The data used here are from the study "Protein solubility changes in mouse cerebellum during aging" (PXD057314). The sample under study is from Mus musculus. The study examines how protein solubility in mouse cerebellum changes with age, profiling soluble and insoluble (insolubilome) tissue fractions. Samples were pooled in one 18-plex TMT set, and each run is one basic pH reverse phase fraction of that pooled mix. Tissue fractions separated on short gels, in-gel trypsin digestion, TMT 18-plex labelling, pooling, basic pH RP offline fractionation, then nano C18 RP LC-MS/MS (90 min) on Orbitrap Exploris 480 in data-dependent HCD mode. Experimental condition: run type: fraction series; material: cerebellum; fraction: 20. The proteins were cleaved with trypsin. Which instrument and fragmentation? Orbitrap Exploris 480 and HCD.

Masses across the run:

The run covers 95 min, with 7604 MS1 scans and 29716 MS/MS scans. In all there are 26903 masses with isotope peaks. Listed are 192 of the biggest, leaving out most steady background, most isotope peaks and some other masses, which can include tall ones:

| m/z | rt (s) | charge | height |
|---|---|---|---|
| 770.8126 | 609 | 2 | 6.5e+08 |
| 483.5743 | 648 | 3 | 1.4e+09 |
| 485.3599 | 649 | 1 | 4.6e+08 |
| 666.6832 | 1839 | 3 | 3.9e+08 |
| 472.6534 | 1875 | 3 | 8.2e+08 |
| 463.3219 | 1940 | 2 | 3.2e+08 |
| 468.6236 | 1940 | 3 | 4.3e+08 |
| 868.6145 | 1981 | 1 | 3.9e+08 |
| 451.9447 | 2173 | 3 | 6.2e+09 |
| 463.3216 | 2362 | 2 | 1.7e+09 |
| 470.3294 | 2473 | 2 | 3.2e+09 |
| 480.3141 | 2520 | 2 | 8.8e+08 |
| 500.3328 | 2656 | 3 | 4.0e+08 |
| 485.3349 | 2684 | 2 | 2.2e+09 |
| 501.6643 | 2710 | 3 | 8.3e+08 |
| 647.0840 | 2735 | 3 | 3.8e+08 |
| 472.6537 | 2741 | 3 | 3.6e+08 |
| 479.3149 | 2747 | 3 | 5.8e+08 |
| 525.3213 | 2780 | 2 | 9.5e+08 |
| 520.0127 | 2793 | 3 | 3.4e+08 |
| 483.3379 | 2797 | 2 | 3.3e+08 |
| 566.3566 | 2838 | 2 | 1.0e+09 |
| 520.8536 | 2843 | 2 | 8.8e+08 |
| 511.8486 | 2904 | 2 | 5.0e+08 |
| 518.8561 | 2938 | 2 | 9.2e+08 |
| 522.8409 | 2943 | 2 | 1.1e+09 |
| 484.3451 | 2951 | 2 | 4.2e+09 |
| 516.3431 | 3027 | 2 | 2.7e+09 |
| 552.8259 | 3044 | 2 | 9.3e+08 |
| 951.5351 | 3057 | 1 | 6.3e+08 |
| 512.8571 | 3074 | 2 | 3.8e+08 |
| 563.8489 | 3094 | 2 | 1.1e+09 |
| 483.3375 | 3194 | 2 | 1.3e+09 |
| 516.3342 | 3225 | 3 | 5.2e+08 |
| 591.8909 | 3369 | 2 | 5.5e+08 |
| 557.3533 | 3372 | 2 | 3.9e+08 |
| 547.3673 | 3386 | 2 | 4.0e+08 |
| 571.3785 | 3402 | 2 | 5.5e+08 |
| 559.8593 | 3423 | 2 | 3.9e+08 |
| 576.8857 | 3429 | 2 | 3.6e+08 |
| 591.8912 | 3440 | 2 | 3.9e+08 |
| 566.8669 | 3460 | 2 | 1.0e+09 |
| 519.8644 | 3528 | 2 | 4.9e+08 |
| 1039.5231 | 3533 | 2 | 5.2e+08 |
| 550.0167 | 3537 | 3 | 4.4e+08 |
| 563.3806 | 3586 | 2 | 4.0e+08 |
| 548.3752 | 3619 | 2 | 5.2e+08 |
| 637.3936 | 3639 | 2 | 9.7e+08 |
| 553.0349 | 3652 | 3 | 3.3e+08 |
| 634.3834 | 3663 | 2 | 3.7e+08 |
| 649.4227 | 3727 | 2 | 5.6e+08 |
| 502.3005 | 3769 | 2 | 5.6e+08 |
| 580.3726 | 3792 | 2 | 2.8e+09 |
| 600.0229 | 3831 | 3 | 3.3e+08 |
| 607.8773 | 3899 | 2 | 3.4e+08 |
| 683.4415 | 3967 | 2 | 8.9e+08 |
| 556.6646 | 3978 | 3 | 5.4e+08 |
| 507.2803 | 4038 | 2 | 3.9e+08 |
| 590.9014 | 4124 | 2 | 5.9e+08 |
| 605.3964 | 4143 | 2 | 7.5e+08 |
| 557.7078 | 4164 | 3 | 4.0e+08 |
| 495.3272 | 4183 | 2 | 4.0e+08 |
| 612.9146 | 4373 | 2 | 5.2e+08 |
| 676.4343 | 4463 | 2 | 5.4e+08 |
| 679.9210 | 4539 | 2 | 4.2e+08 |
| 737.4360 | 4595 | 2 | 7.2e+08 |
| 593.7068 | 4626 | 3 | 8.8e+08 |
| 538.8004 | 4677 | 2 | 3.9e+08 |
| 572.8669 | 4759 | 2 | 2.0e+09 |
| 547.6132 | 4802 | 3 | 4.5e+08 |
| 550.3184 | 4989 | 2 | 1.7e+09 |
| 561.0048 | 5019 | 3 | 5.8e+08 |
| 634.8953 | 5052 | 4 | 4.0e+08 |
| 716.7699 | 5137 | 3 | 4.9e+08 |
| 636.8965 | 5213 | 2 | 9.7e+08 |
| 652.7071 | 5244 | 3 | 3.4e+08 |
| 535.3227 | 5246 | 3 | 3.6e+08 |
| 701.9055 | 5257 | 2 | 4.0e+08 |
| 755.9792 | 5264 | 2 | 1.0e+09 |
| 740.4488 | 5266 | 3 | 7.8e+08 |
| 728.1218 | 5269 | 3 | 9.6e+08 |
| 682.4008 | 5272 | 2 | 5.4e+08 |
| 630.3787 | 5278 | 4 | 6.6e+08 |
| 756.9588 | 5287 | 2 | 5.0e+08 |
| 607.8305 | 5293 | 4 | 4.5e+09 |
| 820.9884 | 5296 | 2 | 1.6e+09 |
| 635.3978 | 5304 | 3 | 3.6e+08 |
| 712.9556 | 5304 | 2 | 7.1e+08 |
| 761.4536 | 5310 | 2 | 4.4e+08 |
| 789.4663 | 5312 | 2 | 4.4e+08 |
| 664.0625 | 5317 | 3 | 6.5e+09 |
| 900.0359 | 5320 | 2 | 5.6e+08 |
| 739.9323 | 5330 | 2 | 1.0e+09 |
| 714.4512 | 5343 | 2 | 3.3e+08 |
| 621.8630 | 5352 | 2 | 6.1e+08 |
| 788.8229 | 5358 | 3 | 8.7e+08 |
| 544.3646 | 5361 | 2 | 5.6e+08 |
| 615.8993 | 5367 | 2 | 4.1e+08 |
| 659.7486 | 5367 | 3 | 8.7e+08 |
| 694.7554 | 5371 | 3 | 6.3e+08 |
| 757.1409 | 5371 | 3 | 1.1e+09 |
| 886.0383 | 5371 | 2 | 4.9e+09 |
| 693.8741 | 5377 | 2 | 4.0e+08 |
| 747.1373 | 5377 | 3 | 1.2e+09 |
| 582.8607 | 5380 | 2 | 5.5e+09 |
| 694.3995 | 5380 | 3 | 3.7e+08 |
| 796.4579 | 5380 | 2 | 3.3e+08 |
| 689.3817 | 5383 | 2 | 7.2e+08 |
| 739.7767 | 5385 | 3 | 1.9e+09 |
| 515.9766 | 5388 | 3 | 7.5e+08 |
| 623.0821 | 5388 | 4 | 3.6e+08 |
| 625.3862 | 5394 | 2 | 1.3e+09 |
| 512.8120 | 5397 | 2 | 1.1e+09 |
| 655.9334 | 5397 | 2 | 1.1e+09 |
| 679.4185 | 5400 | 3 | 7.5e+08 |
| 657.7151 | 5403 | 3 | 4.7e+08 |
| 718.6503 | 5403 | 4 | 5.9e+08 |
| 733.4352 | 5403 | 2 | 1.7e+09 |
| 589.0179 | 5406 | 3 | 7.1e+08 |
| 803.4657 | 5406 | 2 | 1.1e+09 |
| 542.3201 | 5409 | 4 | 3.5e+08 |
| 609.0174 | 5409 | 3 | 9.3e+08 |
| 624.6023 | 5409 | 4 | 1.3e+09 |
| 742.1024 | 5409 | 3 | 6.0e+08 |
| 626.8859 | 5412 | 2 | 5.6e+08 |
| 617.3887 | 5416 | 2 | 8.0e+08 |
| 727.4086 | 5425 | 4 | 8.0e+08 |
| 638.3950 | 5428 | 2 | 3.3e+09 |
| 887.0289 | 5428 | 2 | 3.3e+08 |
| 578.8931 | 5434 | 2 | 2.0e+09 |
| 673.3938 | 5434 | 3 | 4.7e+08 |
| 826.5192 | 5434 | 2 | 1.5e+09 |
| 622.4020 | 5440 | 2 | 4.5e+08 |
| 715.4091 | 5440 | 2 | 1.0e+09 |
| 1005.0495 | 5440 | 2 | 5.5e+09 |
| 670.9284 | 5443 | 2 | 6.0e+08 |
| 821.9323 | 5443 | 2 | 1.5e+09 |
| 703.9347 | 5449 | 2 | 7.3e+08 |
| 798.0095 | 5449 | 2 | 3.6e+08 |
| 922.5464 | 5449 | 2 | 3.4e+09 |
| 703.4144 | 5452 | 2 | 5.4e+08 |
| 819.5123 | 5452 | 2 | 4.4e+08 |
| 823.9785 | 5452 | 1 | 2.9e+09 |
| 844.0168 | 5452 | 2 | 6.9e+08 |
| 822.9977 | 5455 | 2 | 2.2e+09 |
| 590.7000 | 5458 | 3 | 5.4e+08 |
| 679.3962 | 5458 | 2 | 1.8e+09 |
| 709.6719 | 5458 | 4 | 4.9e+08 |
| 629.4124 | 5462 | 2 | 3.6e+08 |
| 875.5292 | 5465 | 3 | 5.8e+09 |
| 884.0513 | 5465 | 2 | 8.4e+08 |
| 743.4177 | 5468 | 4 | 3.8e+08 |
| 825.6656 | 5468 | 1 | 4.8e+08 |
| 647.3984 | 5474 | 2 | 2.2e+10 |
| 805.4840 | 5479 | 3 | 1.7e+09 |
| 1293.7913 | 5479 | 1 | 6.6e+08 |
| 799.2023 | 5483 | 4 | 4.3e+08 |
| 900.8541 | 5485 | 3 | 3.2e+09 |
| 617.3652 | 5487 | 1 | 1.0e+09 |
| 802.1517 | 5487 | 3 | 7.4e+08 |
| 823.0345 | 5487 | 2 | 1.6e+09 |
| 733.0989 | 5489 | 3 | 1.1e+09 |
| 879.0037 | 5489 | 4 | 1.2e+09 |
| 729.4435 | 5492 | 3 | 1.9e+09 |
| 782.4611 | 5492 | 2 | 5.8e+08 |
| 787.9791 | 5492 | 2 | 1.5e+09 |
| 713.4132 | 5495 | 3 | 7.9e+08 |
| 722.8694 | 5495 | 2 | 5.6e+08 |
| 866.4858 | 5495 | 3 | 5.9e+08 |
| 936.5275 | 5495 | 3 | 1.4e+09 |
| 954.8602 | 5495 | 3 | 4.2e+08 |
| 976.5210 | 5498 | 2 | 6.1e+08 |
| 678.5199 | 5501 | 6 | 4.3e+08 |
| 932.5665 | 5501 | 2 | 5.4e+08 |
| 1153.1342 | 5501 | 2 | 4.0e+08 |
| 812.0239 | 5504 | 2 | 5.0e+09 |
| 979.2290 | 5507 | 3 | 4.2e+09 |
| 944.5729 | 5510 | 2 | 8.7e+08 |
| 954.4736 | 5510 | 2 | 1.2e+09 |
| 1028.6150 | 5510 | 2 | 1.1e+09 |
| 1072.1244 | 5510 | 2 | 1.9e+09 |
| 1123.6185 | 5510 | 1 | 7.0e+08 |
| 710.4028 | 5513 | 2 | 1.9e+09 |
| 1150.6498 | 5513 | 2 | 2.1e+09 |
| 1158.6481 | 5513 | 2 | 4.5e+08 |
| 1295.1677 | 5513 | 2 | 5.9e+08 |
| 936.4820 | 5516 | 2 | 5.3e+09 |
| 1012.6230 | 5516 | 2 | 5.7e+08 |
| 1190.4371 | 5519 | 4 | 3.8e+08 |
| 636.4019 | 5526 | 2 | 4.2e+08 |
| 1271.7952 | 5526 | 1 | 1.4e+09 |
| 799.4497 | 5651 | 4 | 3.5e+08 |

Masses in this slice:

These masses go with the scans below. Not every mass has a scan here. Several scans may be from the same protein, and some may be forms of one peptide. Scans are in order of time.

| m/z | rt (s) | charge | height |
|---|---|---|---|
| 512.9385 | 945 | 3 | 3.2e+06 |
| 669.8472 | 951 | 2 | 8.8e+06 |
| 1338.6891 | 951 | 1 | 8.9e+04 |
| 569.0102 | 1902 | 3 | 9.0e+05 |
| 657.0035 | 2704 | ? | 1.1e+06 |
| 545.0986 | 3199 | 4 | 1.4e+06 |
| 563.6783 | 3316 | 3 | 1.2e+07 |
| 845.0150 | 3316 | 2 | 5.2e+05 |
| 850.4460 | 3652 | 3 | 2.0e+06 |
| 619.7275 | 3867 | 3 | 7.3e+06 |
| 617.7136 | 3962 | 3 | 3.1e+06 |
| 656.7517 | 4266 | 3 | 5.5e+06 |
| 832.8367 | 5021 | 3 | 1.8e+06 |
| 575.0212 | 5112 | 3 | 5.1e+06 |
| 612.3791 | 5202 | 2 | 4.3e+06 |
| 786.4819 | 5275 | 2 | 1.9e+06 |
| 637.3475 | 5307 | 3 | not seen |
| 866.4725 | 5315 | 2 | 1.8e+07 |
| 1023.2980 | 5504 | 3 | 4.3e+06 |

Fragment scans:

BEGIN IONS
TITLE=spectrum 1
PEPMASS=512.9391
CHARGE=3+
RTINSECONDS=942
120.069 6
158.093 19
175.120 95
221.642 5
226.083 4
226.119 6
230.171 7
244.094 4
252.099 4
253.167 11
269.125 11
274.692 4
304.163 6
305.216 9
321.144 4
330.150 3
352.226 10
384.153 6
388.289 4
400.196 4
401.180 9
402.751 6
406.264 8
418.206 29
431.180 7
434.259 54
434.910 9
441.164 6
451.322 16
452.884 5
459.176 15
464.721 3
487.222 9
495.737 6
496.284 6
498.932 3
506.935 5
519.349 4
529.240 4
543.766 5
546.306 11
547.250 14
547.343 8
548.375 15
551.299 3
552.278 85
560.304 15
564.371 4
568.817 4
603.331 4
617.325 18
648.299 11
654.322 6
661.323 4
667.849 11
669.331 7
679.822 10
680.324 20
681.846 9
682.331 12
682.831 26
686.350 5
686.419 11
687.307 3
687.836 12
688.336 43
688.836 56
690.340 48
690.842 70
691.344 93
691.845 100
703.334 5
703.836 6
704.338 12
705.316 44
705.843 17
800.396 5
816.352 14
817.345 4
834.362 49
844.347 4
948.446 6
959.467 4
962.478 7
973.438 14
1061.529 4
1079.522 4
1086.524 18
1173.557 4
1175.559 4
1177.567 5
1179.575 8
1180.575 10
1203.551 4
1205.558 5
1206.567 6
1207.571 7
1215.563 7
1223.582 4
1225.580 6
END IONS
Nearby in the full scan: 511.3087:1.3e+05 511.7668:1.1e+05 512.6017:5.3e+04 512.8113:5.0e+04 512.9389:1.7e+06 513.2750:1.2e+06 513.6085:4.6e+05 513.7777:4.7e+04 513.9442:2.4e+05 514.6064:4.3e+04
Candidate peptides:
1. (tmtpro)-ELREGTENER (99%)
Assignments: y1-NH3 (158.09); y1 (175.12); EN-H2O internal (226.08); EN internal (244.09); y2 (304.16); cleaved tag (305.22); b3++ (352.23); y3-H2O (400.20); y3-NH3 (401.18); a1 (406.26); y3 (418.21); b1 (434.26); y8-NH3++ (487.22); y8++ (495.74); p-H2O+++ (506.94); a2 (519.35); y4-H2O (529.24); y9-NH3++ (543.77); y4 (547.25); b2 (547.34); b7-H2O++ (551.30); y9++ (552.28); b7++ (560.30); b8++ (617.33); y5 (648.30); b9++ (681.85); b3-NH3 (686.42); y6-H2O (687.31); y6 (705.32); y7-H2O (816.35); y7 (834.36); y8-NH3 (973.44); y9-NH3 (1086.52)

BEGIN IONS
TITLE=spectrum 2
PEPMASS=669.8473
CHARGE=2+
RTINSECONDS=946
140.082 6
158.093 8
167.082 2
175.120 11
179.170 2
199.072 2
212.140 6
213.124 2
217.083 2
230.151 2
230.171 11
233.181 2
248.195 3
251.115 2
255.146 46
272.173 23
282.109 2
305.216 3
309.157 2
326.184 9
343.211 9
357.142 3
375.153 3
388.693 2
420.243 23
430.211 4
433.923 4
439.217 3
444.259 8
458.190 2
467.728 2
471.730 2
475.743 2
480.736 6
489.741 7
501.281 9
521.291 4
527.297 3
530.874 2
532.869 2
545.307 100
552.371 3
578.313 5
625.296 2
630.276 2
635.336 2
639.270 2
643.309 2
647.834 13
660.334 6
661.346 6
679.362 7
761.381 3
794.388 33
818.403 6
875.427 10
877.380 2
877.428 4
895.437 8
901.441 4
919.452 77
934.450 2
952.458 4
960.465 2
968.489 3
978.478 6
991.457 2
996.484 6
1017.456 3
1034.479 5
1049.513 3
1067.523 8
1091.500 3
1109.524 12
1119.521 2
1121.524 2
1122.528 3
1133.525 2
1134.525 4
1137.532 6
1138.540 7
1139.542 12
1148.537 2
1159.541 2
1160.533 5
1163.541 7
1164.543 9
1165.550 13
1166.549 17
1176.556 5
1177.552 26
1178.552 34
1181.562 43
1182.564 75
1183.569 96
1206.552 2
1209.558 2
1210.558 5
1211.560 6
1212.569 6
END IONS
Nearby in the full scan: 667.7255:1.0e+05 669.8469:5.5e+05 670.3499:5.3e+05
Candidate peptides:
1. (tmtpro)-DTGTDTTAPR (99%)
Assignments: y1-NH3 (158.09); y1 (175.12); TD-H2O internal (199.07); TD internal (217.08); y2-NH3 (255.15); y2 (272.17); cleaved tag (305.22); y3-NH3 (326.18); y3 (343.21); TGTD internal (375.15); b1 (420.24); y4 (444.26); b2 (521.29); y5-H2O (527.30); y5 (545.31); b3 (578.31); y6-NH3 (643.31); y6 (660.33); b4-H2O (661.35); b4 (679.36); y7 (761.38); b5 (794.39); y8 (818.40); b6-H2O (877.43); b6 (895.44); y9-H2O (901.44); y9 (919.45); a7 (968.49); b7-H2O (978.48); b7 (996.48); b8-H2O (1049.51); b8 (1067.52)

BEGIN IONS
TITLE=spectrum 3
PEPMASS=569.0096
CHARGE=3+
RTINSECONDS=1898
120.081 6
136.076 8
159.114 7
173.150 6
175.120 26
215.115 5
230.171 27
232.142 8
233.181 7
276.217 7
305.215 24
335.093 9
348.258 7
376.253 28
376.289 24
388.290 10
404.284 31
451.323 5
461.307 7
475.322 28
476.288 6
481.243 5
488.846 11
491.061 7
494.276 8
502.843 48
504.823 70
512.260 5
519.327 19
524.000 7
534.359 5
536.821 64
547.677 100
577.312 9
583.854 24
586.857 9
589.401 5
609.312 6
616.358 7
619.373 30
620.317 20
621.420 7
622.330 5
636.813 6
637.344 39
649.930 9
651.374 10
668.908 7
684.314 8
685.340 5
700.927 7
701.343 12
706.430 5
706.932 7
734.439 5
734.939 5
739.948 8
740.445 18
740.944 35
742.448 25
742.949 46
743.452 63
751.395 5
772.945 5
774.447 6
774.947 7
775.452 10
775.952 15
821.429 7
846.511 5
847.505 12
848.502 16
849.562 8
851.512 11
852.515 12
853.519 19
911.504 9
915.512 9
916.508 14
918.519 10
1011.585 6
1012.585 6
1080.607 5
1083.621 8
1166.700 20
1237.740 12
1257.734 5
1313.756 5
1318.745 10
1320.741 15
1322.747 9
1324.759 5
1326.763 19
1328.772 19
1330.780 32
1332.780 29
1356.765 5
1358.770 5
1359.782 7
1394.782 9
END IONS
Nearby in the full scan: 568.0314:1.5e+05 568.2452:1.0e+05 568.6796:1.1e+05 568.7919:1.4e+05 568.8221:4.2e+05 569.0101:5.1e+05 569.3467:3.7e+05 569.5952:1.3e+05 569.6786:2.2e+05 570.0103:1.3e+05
Candidate peptides:
1. (tmtpro)-VAPK(tmtpro)PPQM(ox)GR (90%)
Assignments: y1 (175.12); y2-NH3 (215.12); y2 (232.14); cleaved tag (305.22); a1 (376.29); b1 (404.28); b2 (475.32); b4++ (502.84); p-CH4SO+++ (547.68); y9-CH4SO++ (619.37); y6-CH4SO (637.34); y9++ (651.37); y6-NH3 (684.31); y6 (701.34); y8-CH4SO (1166.70); y9-CH4SO (1237.74)

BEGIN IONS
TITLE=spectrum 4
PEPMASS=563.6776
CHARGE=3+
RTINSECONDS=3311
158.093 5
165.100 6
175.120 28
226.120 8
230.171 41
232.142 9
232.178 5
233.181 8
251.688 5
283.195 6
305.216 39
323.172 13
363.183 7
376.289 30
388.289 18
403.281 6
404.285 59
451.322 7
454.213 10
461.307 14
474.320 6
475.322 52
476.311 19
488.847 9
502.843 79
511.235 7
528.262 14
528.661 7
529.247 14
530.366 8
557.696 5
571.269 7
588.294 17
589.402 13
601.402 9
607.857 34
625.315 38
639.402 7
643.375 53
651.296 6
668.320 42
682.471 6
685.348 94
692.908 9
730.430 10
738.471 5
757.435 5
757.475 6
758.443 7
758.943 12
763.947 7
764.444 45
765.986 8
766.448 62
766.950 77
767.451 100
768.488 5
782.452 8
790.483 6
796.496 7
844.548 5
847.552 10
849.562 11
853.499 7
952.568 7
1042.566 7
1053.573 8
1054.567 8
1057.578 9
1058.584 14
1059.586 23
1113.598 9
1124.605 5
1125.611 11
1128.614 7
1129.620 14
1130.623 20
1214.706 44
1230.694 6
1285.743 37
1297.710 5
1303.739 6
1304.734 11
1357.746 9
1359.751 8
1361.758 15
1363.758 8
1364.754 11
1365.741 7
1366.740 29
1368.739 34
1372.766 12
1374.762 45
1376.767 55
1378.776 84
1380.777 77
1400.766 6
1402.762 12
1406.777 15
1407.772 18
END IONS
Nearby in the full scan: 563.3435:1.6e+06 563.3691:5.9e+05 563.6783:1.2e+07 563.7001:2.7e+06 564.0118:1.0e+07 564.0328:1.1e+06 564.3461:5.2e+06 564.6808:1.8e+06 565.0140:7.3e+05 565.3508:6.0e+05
Against scan 3, the neutral mass is about 16.00 Da lighter. Shared peaks include scan 3's b1, b2, b4++, y1 and y2. Shifted by that mass, divided by the ion's charge: that scan's y6 to 685.35, y9++ to 643.38.
Candidate peptides:
1. (tmtpro)-VAPK(tmtpro)PPQMGR (99%)
Assignments: y1-NH3 (158.09); y1 (175.12); y2 (232.14); cleaved tag (305.22); PPQ internal (323.17); y3 (363.18); a1 (376.29); b1 (404.29); PPQM internal (454.21); b2 (475.32); b4++ (502.84); PPQMG internal (511.24); y5-NH3 (571.27); y5 (588.29); APK(tmtpro) internal (601.40); y8++ (607.86); y9++ (643.38); y6-NH3 (668.32); y6 (685.35); y8 (1214.71); y9 (1285.74)
Probable co-eluting peptide: (tmtpro)-K(tmtpro)VDVTSK(tmtpro) (3+, m/z 563.70): y1 (451.32); y3 (639.40); y4 (738.47); y5 (853.50); y6 (952.57)

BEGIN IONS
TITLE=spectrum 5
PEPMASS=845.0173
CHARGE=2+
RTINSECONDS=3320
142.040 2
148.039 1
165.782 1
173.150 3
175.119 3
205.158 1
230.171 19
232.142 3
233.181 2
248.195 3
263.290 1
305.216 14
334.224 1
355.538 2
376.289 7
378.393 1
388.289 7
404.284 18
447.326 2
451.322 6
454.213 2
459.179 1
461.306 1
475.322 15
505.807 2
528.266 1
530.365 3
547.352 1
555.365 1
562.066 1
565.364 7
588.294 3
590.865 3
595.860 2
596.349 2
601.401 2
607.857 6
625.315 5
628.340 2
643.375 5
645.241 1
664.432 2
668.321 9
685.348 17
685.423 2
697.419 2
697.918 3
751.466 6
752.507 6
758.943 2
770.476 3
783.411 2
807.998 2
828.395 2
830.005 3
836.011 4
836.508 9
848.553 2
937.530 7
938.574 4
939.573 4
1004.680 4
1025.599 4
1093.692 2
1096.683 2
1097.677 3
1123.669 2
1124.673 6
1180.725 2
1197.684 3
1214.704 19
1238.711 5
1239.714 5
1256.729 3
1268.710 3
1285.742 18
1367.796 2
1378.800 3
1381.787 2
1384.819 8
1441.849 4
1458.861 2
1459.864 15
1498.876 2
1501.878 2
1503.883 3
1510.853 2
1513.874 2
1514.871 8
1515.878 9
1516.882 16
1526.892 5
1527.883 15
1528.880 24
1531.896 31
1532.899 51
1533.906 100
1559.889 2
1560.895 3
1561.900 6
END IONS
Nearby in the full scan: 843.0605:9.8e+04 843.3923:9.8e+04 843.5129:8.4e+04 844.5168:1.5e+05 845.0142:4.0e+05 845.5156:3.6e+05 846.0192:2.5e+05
Same neutral mass as scan 4, at another charge and at about the same time. The peaks in common include that scan's y1, y2, y5, y6, y8, y8++, y9 and y9++.
Candidate peptides:
1. (tmtpro)-VAPK(tmtpro)PPQMGR (95%)
Assignments: y1 (175.12); y2 (232.14); cleaved tag (305.22); a1 (376.29); b1 (404.28); a2 (447.33); PPQM internal (454.21); b2 (475.32); y5 (588.29); APK(tmtpro) internal (601.40); y8++ (607.86); y9++ (643.38); y6-NH3 (668.32); y6 (685.35); p-H2O++ (836.01); b4 (1004.68); y8-NH3 (1197.68); y8 (1214.70); y9-NH3 (1268.71); y9 (1285.74)

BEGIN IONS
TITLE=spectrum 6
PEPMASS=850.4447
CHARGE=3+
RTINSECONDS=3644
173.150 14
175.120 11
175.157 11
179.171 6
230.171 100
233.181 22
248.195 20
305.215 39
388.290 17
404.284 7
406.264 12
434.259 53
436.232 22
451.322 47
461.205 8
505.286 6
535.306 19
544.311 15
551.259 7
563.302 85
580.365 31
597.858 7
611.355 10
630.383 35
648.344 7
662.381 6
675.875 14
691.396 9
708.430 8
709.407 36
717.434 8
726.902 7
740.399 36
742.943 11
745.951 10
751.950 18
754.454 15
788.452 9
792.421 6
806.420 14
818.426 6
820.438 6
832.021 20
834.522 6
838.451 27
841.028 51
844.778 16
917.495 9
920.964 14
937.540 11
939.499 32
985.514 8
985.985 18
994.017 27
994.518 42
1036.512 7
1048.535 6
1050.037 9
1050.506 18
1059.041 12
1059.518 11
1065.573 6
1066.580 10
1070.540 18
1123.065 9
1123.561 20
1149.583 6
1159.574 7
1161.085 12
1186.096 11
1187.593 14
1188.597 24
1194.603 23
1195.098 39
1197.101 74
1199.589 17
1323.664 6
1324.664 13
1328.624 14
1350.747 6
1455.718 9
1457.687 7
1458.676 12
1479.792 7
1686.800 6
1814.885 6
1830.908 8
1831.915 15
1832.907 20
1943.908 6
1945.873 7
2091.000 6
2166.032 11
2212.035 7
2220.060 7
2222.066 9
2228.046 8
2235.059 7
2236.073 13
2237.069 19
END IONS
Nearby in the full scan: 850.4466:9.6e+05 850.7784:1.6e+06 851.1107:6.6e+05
Candidate peptides:
1. (tmtpro)-EEPK(tmtpro)EEEMTEEEK(tmtpro) (99%)
Assignments: cleaved tag (305.22); a1 (406.26); b1 (434.26); y1 (451.32); a2 (535.31); b2 (563.30); y2 (580.37); b5++ (611.36); b6++ (675.88); y3-H2O (691.40); y3 (709.41); b7++ (740.40); EPK(tmtpro)E internal (788.45); y4-H2O (820.44); y4 (838.45); p-NH3+++ (844.78); PK(tmtpro)EEE internal (917.50); b10++ (920.96); y5 (939.50); y11++ (994.02); y11++ isotope (994.52); PK(tmtpro)EEEM internal (1048.54); y6 (1070.54); y7 (1199.59); y8 (1328.62); b6 (1350.75); b7 (1479.79)

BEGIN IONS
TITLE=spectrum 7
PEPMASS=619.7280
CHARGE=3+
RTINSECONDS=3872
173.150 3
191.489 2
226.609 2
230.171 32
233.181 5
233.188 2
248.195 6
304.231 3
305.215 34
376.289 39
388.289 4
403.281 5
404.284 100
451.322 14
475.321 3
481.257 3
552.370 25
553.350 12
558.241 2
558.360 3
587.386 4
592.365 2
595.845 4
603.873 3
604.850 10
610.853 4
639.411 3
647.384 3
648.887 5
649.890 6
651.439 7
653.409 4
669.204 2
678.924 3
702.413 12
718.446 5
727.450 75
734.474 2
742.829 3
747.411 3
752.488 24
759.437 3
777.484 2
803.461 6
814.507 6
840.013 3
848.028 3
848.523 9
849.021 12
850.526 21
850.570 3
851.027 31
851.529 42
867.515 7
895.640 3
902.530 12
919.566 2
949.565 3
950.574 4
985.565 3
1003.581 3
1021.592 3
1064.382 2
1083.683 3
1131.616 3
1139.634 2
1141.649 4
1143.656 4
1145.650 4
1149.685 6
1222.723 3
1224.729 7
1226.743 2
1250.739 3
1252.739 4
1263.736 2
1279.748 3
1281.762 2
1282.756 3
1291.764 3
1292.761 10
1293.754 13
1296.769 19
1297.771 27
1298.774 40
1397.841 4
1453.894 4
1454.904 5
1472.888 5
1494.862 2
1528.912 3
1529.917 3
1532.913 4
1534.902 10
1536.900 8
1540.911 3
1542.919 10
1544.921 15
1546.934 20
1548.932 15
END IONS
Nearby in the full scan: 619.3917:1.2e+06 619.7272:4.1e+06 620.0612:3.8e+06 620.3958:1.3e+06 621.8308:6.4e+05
Candidate peptides:
1. (tmtpro)-VPGK(tmtpro)DTVTK(tmtpro) (99%)
Assignments: cleaved tag (305.22); a1 (376.29); b1 (404.28); y1 (451.32); y2 (552.37); b5++ (553.35); b3 (558.36); PGK(tmtpro) internal (587.39); b6++ (603.87); y3 (651.44); b7++ (653.41); y7++ (678.92); PGK(tmtpro)D internal (702.41); y8-H2O++ (718.45); y8++ (727.45); y4-H2O (734.47); y4 (752.49); PGK(tmtpro)DT internal (803.46); y5 (867.52); PGK(tmtpro)DTV internal (902.53); y8 (1453.89); y8 isotope (1454.90)

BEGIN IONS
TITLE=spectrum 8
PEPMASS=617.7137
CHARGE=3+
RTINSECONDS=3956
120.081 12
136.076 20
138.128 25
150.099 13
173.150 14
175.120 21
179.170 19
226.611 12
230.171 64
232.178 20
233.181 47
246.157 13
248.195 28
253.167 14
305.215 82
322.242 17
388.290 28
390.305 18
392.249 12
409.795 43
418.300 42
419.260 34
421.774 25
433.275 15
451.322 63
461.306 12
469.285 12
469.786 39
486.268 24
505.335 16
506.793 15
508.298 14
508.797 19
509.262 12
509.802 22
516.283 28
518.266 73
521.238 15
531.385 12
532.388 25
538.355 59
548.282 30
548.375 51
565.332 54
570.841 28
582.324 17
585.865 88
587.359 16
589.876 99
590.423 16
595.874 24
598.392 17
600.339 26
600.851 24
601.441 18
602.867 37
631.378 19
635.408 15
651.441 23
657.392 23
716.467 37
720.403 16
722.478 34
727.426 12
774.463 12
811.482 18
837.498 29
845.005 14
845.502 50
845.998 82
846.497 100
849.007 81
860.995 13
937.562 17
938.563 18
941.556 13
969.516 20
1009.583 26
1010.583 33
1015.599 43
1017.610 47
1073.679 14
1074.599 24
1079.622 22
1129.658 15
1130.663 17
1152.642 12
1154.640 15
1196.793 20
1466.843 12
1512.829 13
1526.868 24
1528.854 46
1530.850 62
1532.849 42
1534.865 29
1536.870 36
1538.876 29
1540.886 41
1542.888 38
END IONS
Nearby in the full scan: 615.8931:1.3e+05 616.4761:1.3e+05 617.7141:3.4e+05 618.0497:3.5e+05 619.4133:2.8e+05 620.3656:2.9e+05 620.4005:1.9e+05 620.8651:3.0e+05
Candidate peptides:
1. (tmtpro)-NYK(tmtpro)DAISK(tmtpro) (90%)
Assignments: imm Y (136.08); cleaved tag (305.22); b1 (419.26); y1 (451.32); y2 (538.36); b4++ (565.33); b2 (582.32); b5++ (600.85); y6++ (635.41); y3 (651.44); b6++ (657.39); y4 (722.48); y5 (837.50); b4 (1129.66); b4 isotope (1130.66)

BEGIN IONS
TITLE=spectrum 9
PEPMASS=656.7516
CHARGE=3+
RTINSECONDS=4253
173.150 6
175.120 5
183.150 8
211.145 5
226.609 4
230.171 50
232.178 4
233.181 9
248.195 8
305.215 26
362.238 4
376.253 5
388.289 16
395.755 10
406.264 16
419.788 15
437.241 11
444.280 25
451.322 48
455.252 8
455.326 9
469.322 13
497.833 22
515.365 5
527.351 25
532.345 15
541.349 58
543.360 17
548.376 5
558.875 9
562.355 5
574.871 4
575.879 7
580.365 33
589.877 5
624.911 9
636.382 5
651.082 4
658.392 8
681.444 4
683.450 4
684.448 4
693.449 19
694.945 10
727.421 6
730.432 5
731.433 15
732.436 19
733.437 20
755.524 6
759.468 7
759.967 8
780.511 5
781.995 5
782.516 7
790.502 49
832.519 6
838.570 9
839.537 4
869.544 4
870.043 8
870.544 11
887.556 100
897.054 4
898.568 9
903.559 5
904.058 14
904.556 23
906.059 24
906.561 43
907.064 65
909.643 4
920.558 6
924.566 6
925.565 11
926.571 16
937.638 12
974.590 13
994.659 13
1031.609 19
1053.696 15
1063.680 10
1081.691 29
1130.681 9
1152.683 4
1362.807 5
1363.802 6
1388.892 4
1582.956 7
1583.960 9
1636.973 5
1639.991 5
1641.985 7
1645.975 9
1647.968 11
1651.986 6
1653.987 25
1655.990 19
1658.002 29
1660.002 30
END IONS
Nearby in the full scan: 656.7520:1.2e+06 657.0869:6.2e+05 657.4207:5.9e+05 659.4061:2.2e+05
Candidate peptides:
1. (tmtpro)-TK(tmtpro)VGSPPLEK(tmtpro) (99%)
Assignments: PL-CO internal (183.15); PL internal (211.15); cleaved tag (305.22); y4++ (395.76); b1 (406.26); b2++ (419.79); PPLE internal (437.24); y5++ (444.28); y1 (451.32); b3++ (469.32); b4++ (497.83); b5-H2O++ (532.35); b5++ (541.35); y2-H2O (562.36); y2 (580.37); b6++ (589.88); p-NH3+++ (651.08); y3 (693.45); b8++ (694.95); b9++ (759.47); b9++ isotope (759.97); y9++ (782.00); y4 (790.50); b2 (838.57); y5-H2O (869.54); y5 (887.56); a3 (909.64); b3 (937.64); y6 (974.59); b4 (994.66); y7 (1031.61); a5 (1053.70); b5-H2O (1063.68); b5 (1081.69); y8 (1130.68); b8 (1388.89)

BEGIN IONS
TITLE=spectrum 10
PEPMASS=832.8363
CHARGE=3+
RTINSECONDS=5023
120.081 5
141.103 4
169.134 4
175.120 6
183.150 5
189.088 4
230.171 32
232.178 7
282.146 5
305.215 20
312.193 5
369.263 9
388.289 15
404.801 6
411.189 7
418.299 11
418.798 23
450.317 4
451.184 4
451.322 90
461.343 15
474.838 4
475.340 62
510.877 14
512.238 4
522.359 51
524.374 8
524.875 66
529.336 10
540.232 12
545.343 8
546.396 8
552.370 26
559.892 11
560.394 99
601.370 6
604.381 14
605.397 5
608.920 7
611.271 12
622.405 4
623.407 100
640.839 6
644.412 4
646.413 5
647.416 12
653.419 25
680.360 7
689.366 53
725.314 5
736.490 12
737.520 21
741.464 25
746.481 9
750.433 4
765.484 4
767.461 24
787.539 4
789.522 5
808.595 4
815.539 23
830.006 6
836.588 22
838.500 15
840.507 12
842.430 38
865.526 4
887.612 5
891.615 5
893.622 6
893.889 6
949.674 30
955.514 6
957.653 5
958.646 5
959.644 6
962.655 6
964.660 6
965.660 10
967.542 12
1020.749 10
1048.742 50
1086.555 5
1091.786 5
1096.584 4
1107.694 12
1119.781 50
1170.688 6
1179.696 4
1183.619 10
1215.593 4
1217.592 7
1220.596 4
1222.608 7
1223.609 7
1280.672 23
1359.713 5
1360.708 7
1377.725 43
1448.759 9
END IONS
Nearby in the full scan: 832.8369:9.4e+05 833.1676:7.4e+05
Candidate peptides:
1. (tmtpro)-K(tmtpro)VLVAPPSEEANTTK(tmtpro) (99%)
Assignments: PPS internal (282.15); cleaved tag (305.22); b1++ (369.26); PPSE internal (411.19); b2++ (418.80); y1 (451.32); b3++ (475.34); b4++ (524.88); PPSEE internal (540.23); y2 (552.37); b5++ (560.39); b6++ (608.92); PPSEEA internal (611.27); y9++ (640.84); y3 (653.42); y10-H2O++ (680.36); y10++ (689.37); b1 (737.52); y4-NH3 (750.43); b9++ (765.48); y4 (767.46); a2 (808.60); b10++ (830.01); b2 (836.59); y5 (838.50); b11++ (865.53); b3 (949.67); y6 (967.54); a4 (1020.75); b4 (1048.74); a5 (1091.79); y7 (1096.58); b5 (1119.78); y8 (1183.62); y9 (1280.67); y10-H2O (1359.71); y10-NH3 (1360.71); y10 (1377.73); y11 (1448.76)

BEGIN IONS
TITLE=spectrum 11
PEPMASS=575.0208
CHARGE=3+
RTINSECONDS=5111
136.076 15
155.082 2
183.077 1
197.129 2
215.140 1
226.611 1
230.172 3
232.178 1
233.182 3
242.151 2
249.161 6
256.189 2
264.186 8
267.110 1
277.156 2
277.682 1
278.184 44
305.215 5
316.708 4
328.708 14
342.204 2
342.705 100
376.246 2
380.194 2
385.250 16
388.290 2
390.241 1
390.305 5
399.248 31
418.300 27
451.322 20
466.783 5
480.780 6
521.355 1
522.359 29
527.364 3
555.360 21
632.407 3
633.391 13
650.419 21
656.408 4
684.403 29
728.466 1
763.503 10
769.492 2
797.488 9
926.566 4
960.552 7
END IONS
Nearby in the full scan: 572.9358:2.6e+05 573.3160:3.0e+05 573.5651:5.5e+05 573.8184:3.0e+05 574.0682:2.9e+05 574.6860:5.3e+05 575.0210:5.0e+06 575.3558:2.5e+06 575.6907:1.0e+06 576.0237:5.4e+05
Candidate peptides:
1. (tmtpro)-LHEIYIQAK(tmtpro) (99%)
Assignments: imm Y (136.08); IQ internal (242.15); IY-CO internal (249.16); HE internal (267.11); IY internal (277.16); b2++ (278.18); cleaved tag (305.22); b3++ (342.71); HEI internal (380.19); b4-H2O++ (390.24); a1 (390.31); b4++ (399.25); b1 (418.30); y1 (451.32); b5++ (480.78); y2 (522.36); a2 (527.36); b2 (555.36); y3-H2O (632.41); y3-NH3 (633.39); y3 (650.42); a3 (656.41); b3 (684.40); y4 (763.50); a4 (769.49); b4 (797.49); y5 (926.57); b5 (960.55)

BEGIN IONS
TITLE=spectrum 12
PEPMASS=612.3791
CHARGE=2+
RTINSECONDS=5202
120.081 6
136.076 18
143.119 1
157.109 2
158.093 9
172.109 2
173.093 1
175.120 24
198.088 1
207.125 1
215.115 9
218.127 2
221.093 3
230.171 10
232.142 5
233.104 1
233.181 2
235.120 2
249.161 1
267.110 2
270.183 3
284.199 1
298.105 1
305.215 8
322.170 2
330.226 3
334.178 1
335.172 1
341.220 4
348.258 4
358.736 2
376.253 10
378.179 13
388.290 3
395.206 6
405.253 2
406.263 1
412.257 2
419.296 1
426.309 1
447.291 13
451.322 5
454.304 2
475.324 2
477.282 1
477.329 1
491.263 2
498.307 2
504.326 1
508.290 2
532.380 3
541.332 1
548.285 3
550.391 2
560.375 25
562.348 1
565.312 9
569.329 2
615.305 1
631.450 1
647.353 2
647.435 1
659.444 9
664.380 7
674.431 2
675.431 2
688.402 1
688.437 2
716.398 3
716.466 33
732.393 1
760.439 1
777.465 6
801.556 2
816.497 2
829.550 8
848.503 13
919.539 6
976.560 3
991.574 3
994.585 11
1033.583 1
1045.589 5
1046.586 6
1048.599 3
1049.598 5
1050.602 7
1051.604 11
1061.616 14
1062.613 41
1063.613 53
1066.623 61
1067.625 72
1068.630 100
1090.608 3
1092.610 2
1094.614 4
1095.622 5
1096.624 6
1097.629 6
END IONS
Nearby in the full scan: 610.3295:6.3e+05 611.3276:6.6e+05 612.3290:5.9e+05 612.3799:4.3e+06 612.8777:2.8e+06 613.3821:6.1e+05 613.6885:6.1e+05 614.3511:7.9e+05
Candidate peptides:
1. (tmtpro)-AALVGIYGR (99%)
Assignments: imm Y (136.08); y1-H2O (157.11); y1-NH3 (158.09); y1 (175.12); y2-NH3 (215.12); y2 (232.14); LVG internal (270.18); ALV internal (284.20); cleaved tag (305.22); GIY internal (334.18); ALVG internal (341.22); a1 (348.26); b1 (376.25); y3-NH3 (378.18); y3 (395.21); a2 (419.30); b2 (447.29); y4-NH3 (491.26); y4 (508.29); a3 (532.38); y5-NH3 (548.29); b3 (560.38); y5 (565.31); a4 (631.45); y6-NH3 (647.35); b4 (659.44); y6 (664.38); b5 (716.47); y7-NH3 (760.44); y7 (777.47); a6 (801.56); b6 (829.55); y8 (848.50)

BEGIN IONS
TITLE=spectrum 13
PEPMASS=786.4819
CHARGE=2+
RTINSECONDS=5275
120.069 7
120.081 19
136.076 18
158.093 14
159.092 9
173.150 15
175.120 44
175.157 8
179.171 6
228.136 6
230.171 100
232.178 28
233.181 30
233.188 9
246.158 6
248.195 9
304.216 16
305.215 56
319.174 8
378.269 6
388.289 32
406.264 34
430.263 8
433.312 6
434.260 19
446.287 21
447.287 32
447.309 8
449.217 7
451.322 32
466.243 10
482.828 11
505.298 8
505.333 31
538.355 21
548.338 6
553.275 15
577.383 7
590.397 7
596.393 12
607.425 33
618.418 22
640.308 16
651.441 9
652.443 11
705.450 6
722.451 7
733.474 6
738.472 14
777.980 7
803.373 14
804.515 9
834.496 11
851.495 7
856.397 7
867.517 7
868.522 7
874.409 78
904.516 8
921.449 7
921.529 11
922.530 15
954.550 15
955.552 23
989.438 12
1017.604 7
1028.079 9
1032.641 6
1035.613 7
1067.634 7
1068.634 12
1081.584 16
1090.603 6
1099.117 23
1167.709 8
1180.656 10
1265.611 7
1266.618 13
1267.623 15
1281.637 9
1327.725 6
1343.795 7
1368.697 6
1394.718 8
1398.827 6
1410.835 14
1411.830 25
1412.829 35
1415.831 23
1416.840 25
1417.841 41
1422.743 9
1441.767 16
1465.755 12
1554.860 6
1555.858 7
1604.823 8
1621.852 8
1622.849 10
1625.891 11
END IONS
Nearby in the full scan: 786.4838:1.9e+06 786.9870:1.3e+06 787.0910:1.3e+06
Candidate peptides:
1. (tmtpro)-LSLDTMK(tmtpro)R (50%)
Assignments: y1-NH3 (158.09); y1 (175.12); cleaved tag (305.22); b2 (505.33); y2-NH3 (590.40); y2 (607.43); b3 (618.42); y3 (738.47); p-NH3++ (777.98); b5 (834.50); y5 (954.55); y6 (1067.63)

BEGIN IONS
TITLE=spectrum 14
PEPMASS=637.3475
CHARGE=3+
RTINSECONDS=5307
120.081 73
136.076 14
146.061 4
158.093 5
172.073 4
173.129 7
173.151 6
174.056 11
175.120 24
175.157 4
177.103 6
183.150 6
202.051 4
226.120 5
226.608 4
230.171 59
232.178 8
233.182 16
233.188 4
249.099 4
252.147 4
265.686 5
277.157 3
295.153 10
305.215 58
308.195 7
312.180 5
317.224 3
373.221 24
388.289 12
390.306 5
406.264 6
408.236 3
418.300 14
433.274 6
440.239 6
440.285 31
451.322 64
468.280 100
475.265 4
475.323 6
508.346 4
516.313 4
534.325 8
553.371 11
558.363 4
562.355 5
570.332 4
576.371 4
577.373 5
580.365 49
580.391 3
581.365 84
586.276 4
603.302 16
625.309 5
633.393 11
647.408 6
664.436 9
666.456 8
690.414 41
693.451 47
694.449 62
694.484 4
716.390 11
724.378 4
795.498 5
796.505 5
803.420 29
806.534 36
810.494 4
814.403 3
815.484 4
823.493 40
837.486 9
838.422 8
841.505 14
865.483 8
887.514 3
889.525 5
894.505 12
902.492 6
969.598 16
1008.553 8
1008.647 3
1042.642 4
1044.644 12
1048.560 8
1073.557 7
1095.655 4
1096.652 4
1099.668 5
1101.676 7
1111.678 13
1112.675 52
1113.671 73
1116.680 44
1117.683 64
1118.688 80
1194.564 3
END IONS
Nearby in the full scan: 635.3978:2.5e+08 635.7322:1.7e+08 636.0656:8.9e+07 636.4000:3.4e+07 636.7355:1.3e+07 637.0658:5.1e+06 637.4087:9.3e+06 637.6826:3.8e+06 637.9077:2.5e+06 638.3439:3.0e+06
Candidate peptides:
1. (tmtpro)-LGTGGFGNVSLYQHR (99%)
Assignments: imm F (120.08); imm Y (136.08); y1-NH3 (158.09); y1 (175.12); y2-NH3 (295.15); cleaved tag (305.22); y2 (312.18); a1 (390.31); b1 (418.30); y3 (440.24); b2 (475.32); b3-H2O (558.36); b3 (576.37); y4-NH3 (586.28); y4 (603.30); b4 (633.39); b5 (690.41); y5 (716.39); y6 (803.42); b6 (837.49); b7 (894.51); y7 (902.49); b8 (1008.55); y9 (1073.56)

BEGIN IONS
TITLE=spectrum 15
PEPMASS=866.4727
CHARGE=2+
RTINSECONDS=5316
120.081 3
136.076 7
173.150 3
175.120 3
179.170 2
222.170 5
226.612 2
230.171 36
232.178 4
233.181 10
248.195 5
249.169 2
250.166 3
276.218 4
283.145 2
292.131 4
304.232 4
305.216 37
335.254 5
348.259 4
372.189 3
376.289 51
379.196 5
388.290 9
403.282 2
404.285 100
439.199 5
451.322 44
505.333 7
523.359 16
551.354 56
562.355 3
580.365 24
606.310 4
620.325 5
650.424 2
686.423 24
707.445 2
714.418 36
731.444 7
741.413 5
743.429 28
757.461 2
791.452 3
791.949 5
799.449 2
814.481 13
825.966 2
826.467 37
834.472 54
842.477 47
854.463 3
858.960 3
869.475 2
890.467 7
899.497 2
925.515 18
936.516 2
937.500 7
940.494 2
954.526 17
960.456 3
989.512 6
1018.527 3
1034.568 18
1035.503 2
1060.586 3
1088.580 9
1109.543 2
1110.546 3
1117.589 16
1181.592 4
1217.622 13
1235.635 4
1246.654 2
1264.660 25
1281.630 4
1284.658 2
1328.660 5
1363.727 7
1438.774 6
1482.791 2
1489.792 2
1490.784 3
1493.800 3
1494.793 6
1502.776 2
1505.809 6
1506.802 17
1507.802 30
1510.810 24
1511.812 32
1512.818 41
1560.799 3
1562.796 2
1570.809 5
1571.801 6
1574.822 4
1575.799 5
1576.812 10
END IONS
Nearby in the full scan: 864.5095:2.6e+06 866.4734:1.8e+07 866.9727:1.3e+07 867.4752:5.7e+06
Candidate peptides:
1. (tmtpro)-VFYQM(ox)YEK(tmtpro) (99%)
Assignments: imm F (120.08); imm Y (136.08); YQ internal (292.13); cleaved tag (305.22); a1 (376.29); b1 (404.29); FYQ internal (439.20); y1 (451.32); a2 (523.36); b2 (551.35); y2-H2O (562.36); y2 (580.37); a3 (686.42); b3 (714.42); y3 (743.43); a4 (814.48); y4-CH4SO (826.47); p-CH4SO++ (834.47); b4 (842.48); y4 (890.47); b5-CH4SO (925.52); y5-CH4SO (954.53); b5 (989.51); y5 (1018.53); b6-CH4SO (1088.58); y6-CH4SO (1117.59); y6 (1181.59); b7-CH4SO (1217.62); y7-CH4SO (1264.66); b7 (1281.63); y7 (1328.66)

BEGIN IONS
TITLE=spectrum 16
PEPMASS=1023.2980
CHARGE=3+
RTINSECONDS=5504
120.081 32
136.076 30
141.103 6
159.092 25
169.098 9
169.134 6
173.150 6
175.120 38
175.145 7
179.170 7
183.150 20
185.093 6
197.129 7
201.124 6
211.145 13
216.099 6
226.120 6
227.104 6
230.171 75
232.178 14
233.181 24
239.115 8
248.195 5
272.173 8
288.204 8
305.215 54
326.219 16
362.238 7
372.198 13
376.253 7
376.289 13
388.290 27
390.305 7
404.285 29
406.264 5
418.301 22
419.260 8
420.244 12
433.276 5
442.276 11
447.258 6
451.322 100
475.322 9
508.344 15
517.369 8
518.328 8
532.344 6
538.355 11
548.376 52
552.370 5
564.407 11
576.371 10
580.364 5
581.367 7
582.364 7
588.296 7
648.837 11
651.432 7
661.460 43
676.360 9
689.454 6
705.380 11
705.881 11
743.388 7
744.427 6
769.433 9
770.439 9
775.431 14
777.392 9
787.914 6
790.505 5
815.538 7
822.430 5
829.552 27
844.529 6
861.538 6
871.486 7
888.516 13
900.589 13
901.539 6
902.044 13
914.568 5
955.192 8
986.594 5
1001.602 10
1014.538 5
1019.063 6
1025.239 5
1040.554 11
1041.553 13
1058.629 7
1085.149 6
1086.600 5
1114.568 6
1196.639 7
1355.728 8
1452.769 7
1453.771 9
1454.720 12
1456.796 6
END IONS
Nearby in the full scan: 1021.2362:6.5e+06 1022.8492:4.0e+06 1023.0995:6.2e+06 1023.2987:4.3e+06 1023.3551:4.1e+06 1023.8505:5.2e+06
Candidate peptides:
1. (tmtpro)-DQGAVLLGPVK(tmtpro)DLGPVAPAPIK(tmtpro) (99%)
Assignments: cleaved tag (305.22); b1 (420.24); y1 (451.32); y2 (564.41); b3-NH3 (588.30); y3 (661.46); b4 (676.36); b5 (775.43); y5 (829.55); b6-NH3 (871.49); b6 (888.52); y6 (900.59); b12++ (901.54); b12++ isotope (902.04); PVK(tmtpro)DLG internal (914.57); b14++ (986.59); b7 (1001.60); b8 (1058.63)

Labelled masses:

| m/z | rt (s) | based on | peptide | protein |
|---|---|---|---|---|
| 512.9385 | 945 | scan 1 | (tmtpro)-ELREGTENER | Stim1 |
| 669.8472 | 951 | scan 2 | (tmtpro)-DTGTDTTAPR | Map6 |
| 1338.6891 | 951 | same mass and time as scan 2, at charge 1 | (tmtpro)-DTGTDTTAPR | Map6 |
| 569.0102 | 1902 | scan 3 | (tmtpro)-VAPK(tmtpro)PPQM(ox)GR | Stim1 |
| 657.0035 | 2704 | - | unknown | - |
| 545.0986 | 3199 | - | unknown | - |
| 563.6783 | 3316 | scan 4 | (tmtpro)-VAPK(tmtpro)PPQMGR | Stim1 |
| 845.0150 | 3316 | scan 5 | (tmtpro)-VAPK(tmtpro)PPQMGR | Stim1 |
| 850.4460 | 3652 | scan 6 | (tmtpro)-EEPK(tmtpro)EEEMTEEEK(tmtpro) | Tcerg1 |
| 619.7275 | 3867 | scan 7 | (tmtpro)-VPGK(tmtpro)DTVTK(tmtpro) | Hadhb |
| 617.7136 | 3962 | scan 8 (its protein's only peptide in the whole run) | (tmtpro)-NYK(tmtpro)DAISK(tmtpro) | Spag1 (rests on one peptide) |
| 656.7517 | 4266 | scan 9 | (tmtpro)-TK(tmtpro)VGSPPLEK(tmtpro) | Hadhb |
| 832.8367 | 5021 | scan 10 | (tmtpro)-K(tmtpro)VLVAPPSEEANTTK(tmtpro) | Slc1a2 |
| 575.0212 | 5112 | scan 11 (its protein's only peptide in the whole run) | (tmtpro)-LHEIYIQAK(tmtpro) | Pcdhgc3 (rests on one peptide) |
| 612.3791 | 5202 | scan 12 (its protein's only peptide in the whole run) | (tmtpro)-AALVGIYGR | Tenm4 (rests on one peptide) |
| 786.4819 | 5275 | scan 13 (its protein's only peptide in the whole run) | (tmtpro)-LSLDTMK(tmtpro)R (uncertain) | Dnah8, if the peptide is right (rests on one peptide) |
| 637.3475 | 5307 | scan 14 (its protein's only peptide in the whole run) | (tmtpro)-LGTGGFGNVSLYQHR | Chuk (rests on one peptide) |
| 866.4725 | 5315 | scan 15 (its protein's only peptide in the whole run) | (tmtpro)-VFYQM(ox)YEK(tmtpro) | Iars2 (rests on one peptide) |
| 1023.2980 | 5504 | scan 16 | (tmtpro)-DQGAVLLGPVK(tmtpro)DLGPVAPAPIK(tmtpro) | Map6 |

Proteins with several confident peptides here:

- Scans 1, 3, 4 and 5: 2 peptides of Stromal interaction molecule 1 (Stim1, P70302). These scans cover residues 302-311 and 533-542 of its 685 residues.
- Scans 2 and 16: 2 peptides of Microtubule-associated protein 6 (Map6, Q7TSJ2). These scans cover residues 641-662 and 773-782 of its 906 residues.
- Scans 7 and 9: 2 peptides of Trifunctional enzyme subunit beta, mitochondrial (Hadhb, Q99JY0). These scans cover residues 270-278 and 408-417 of its 475 residues.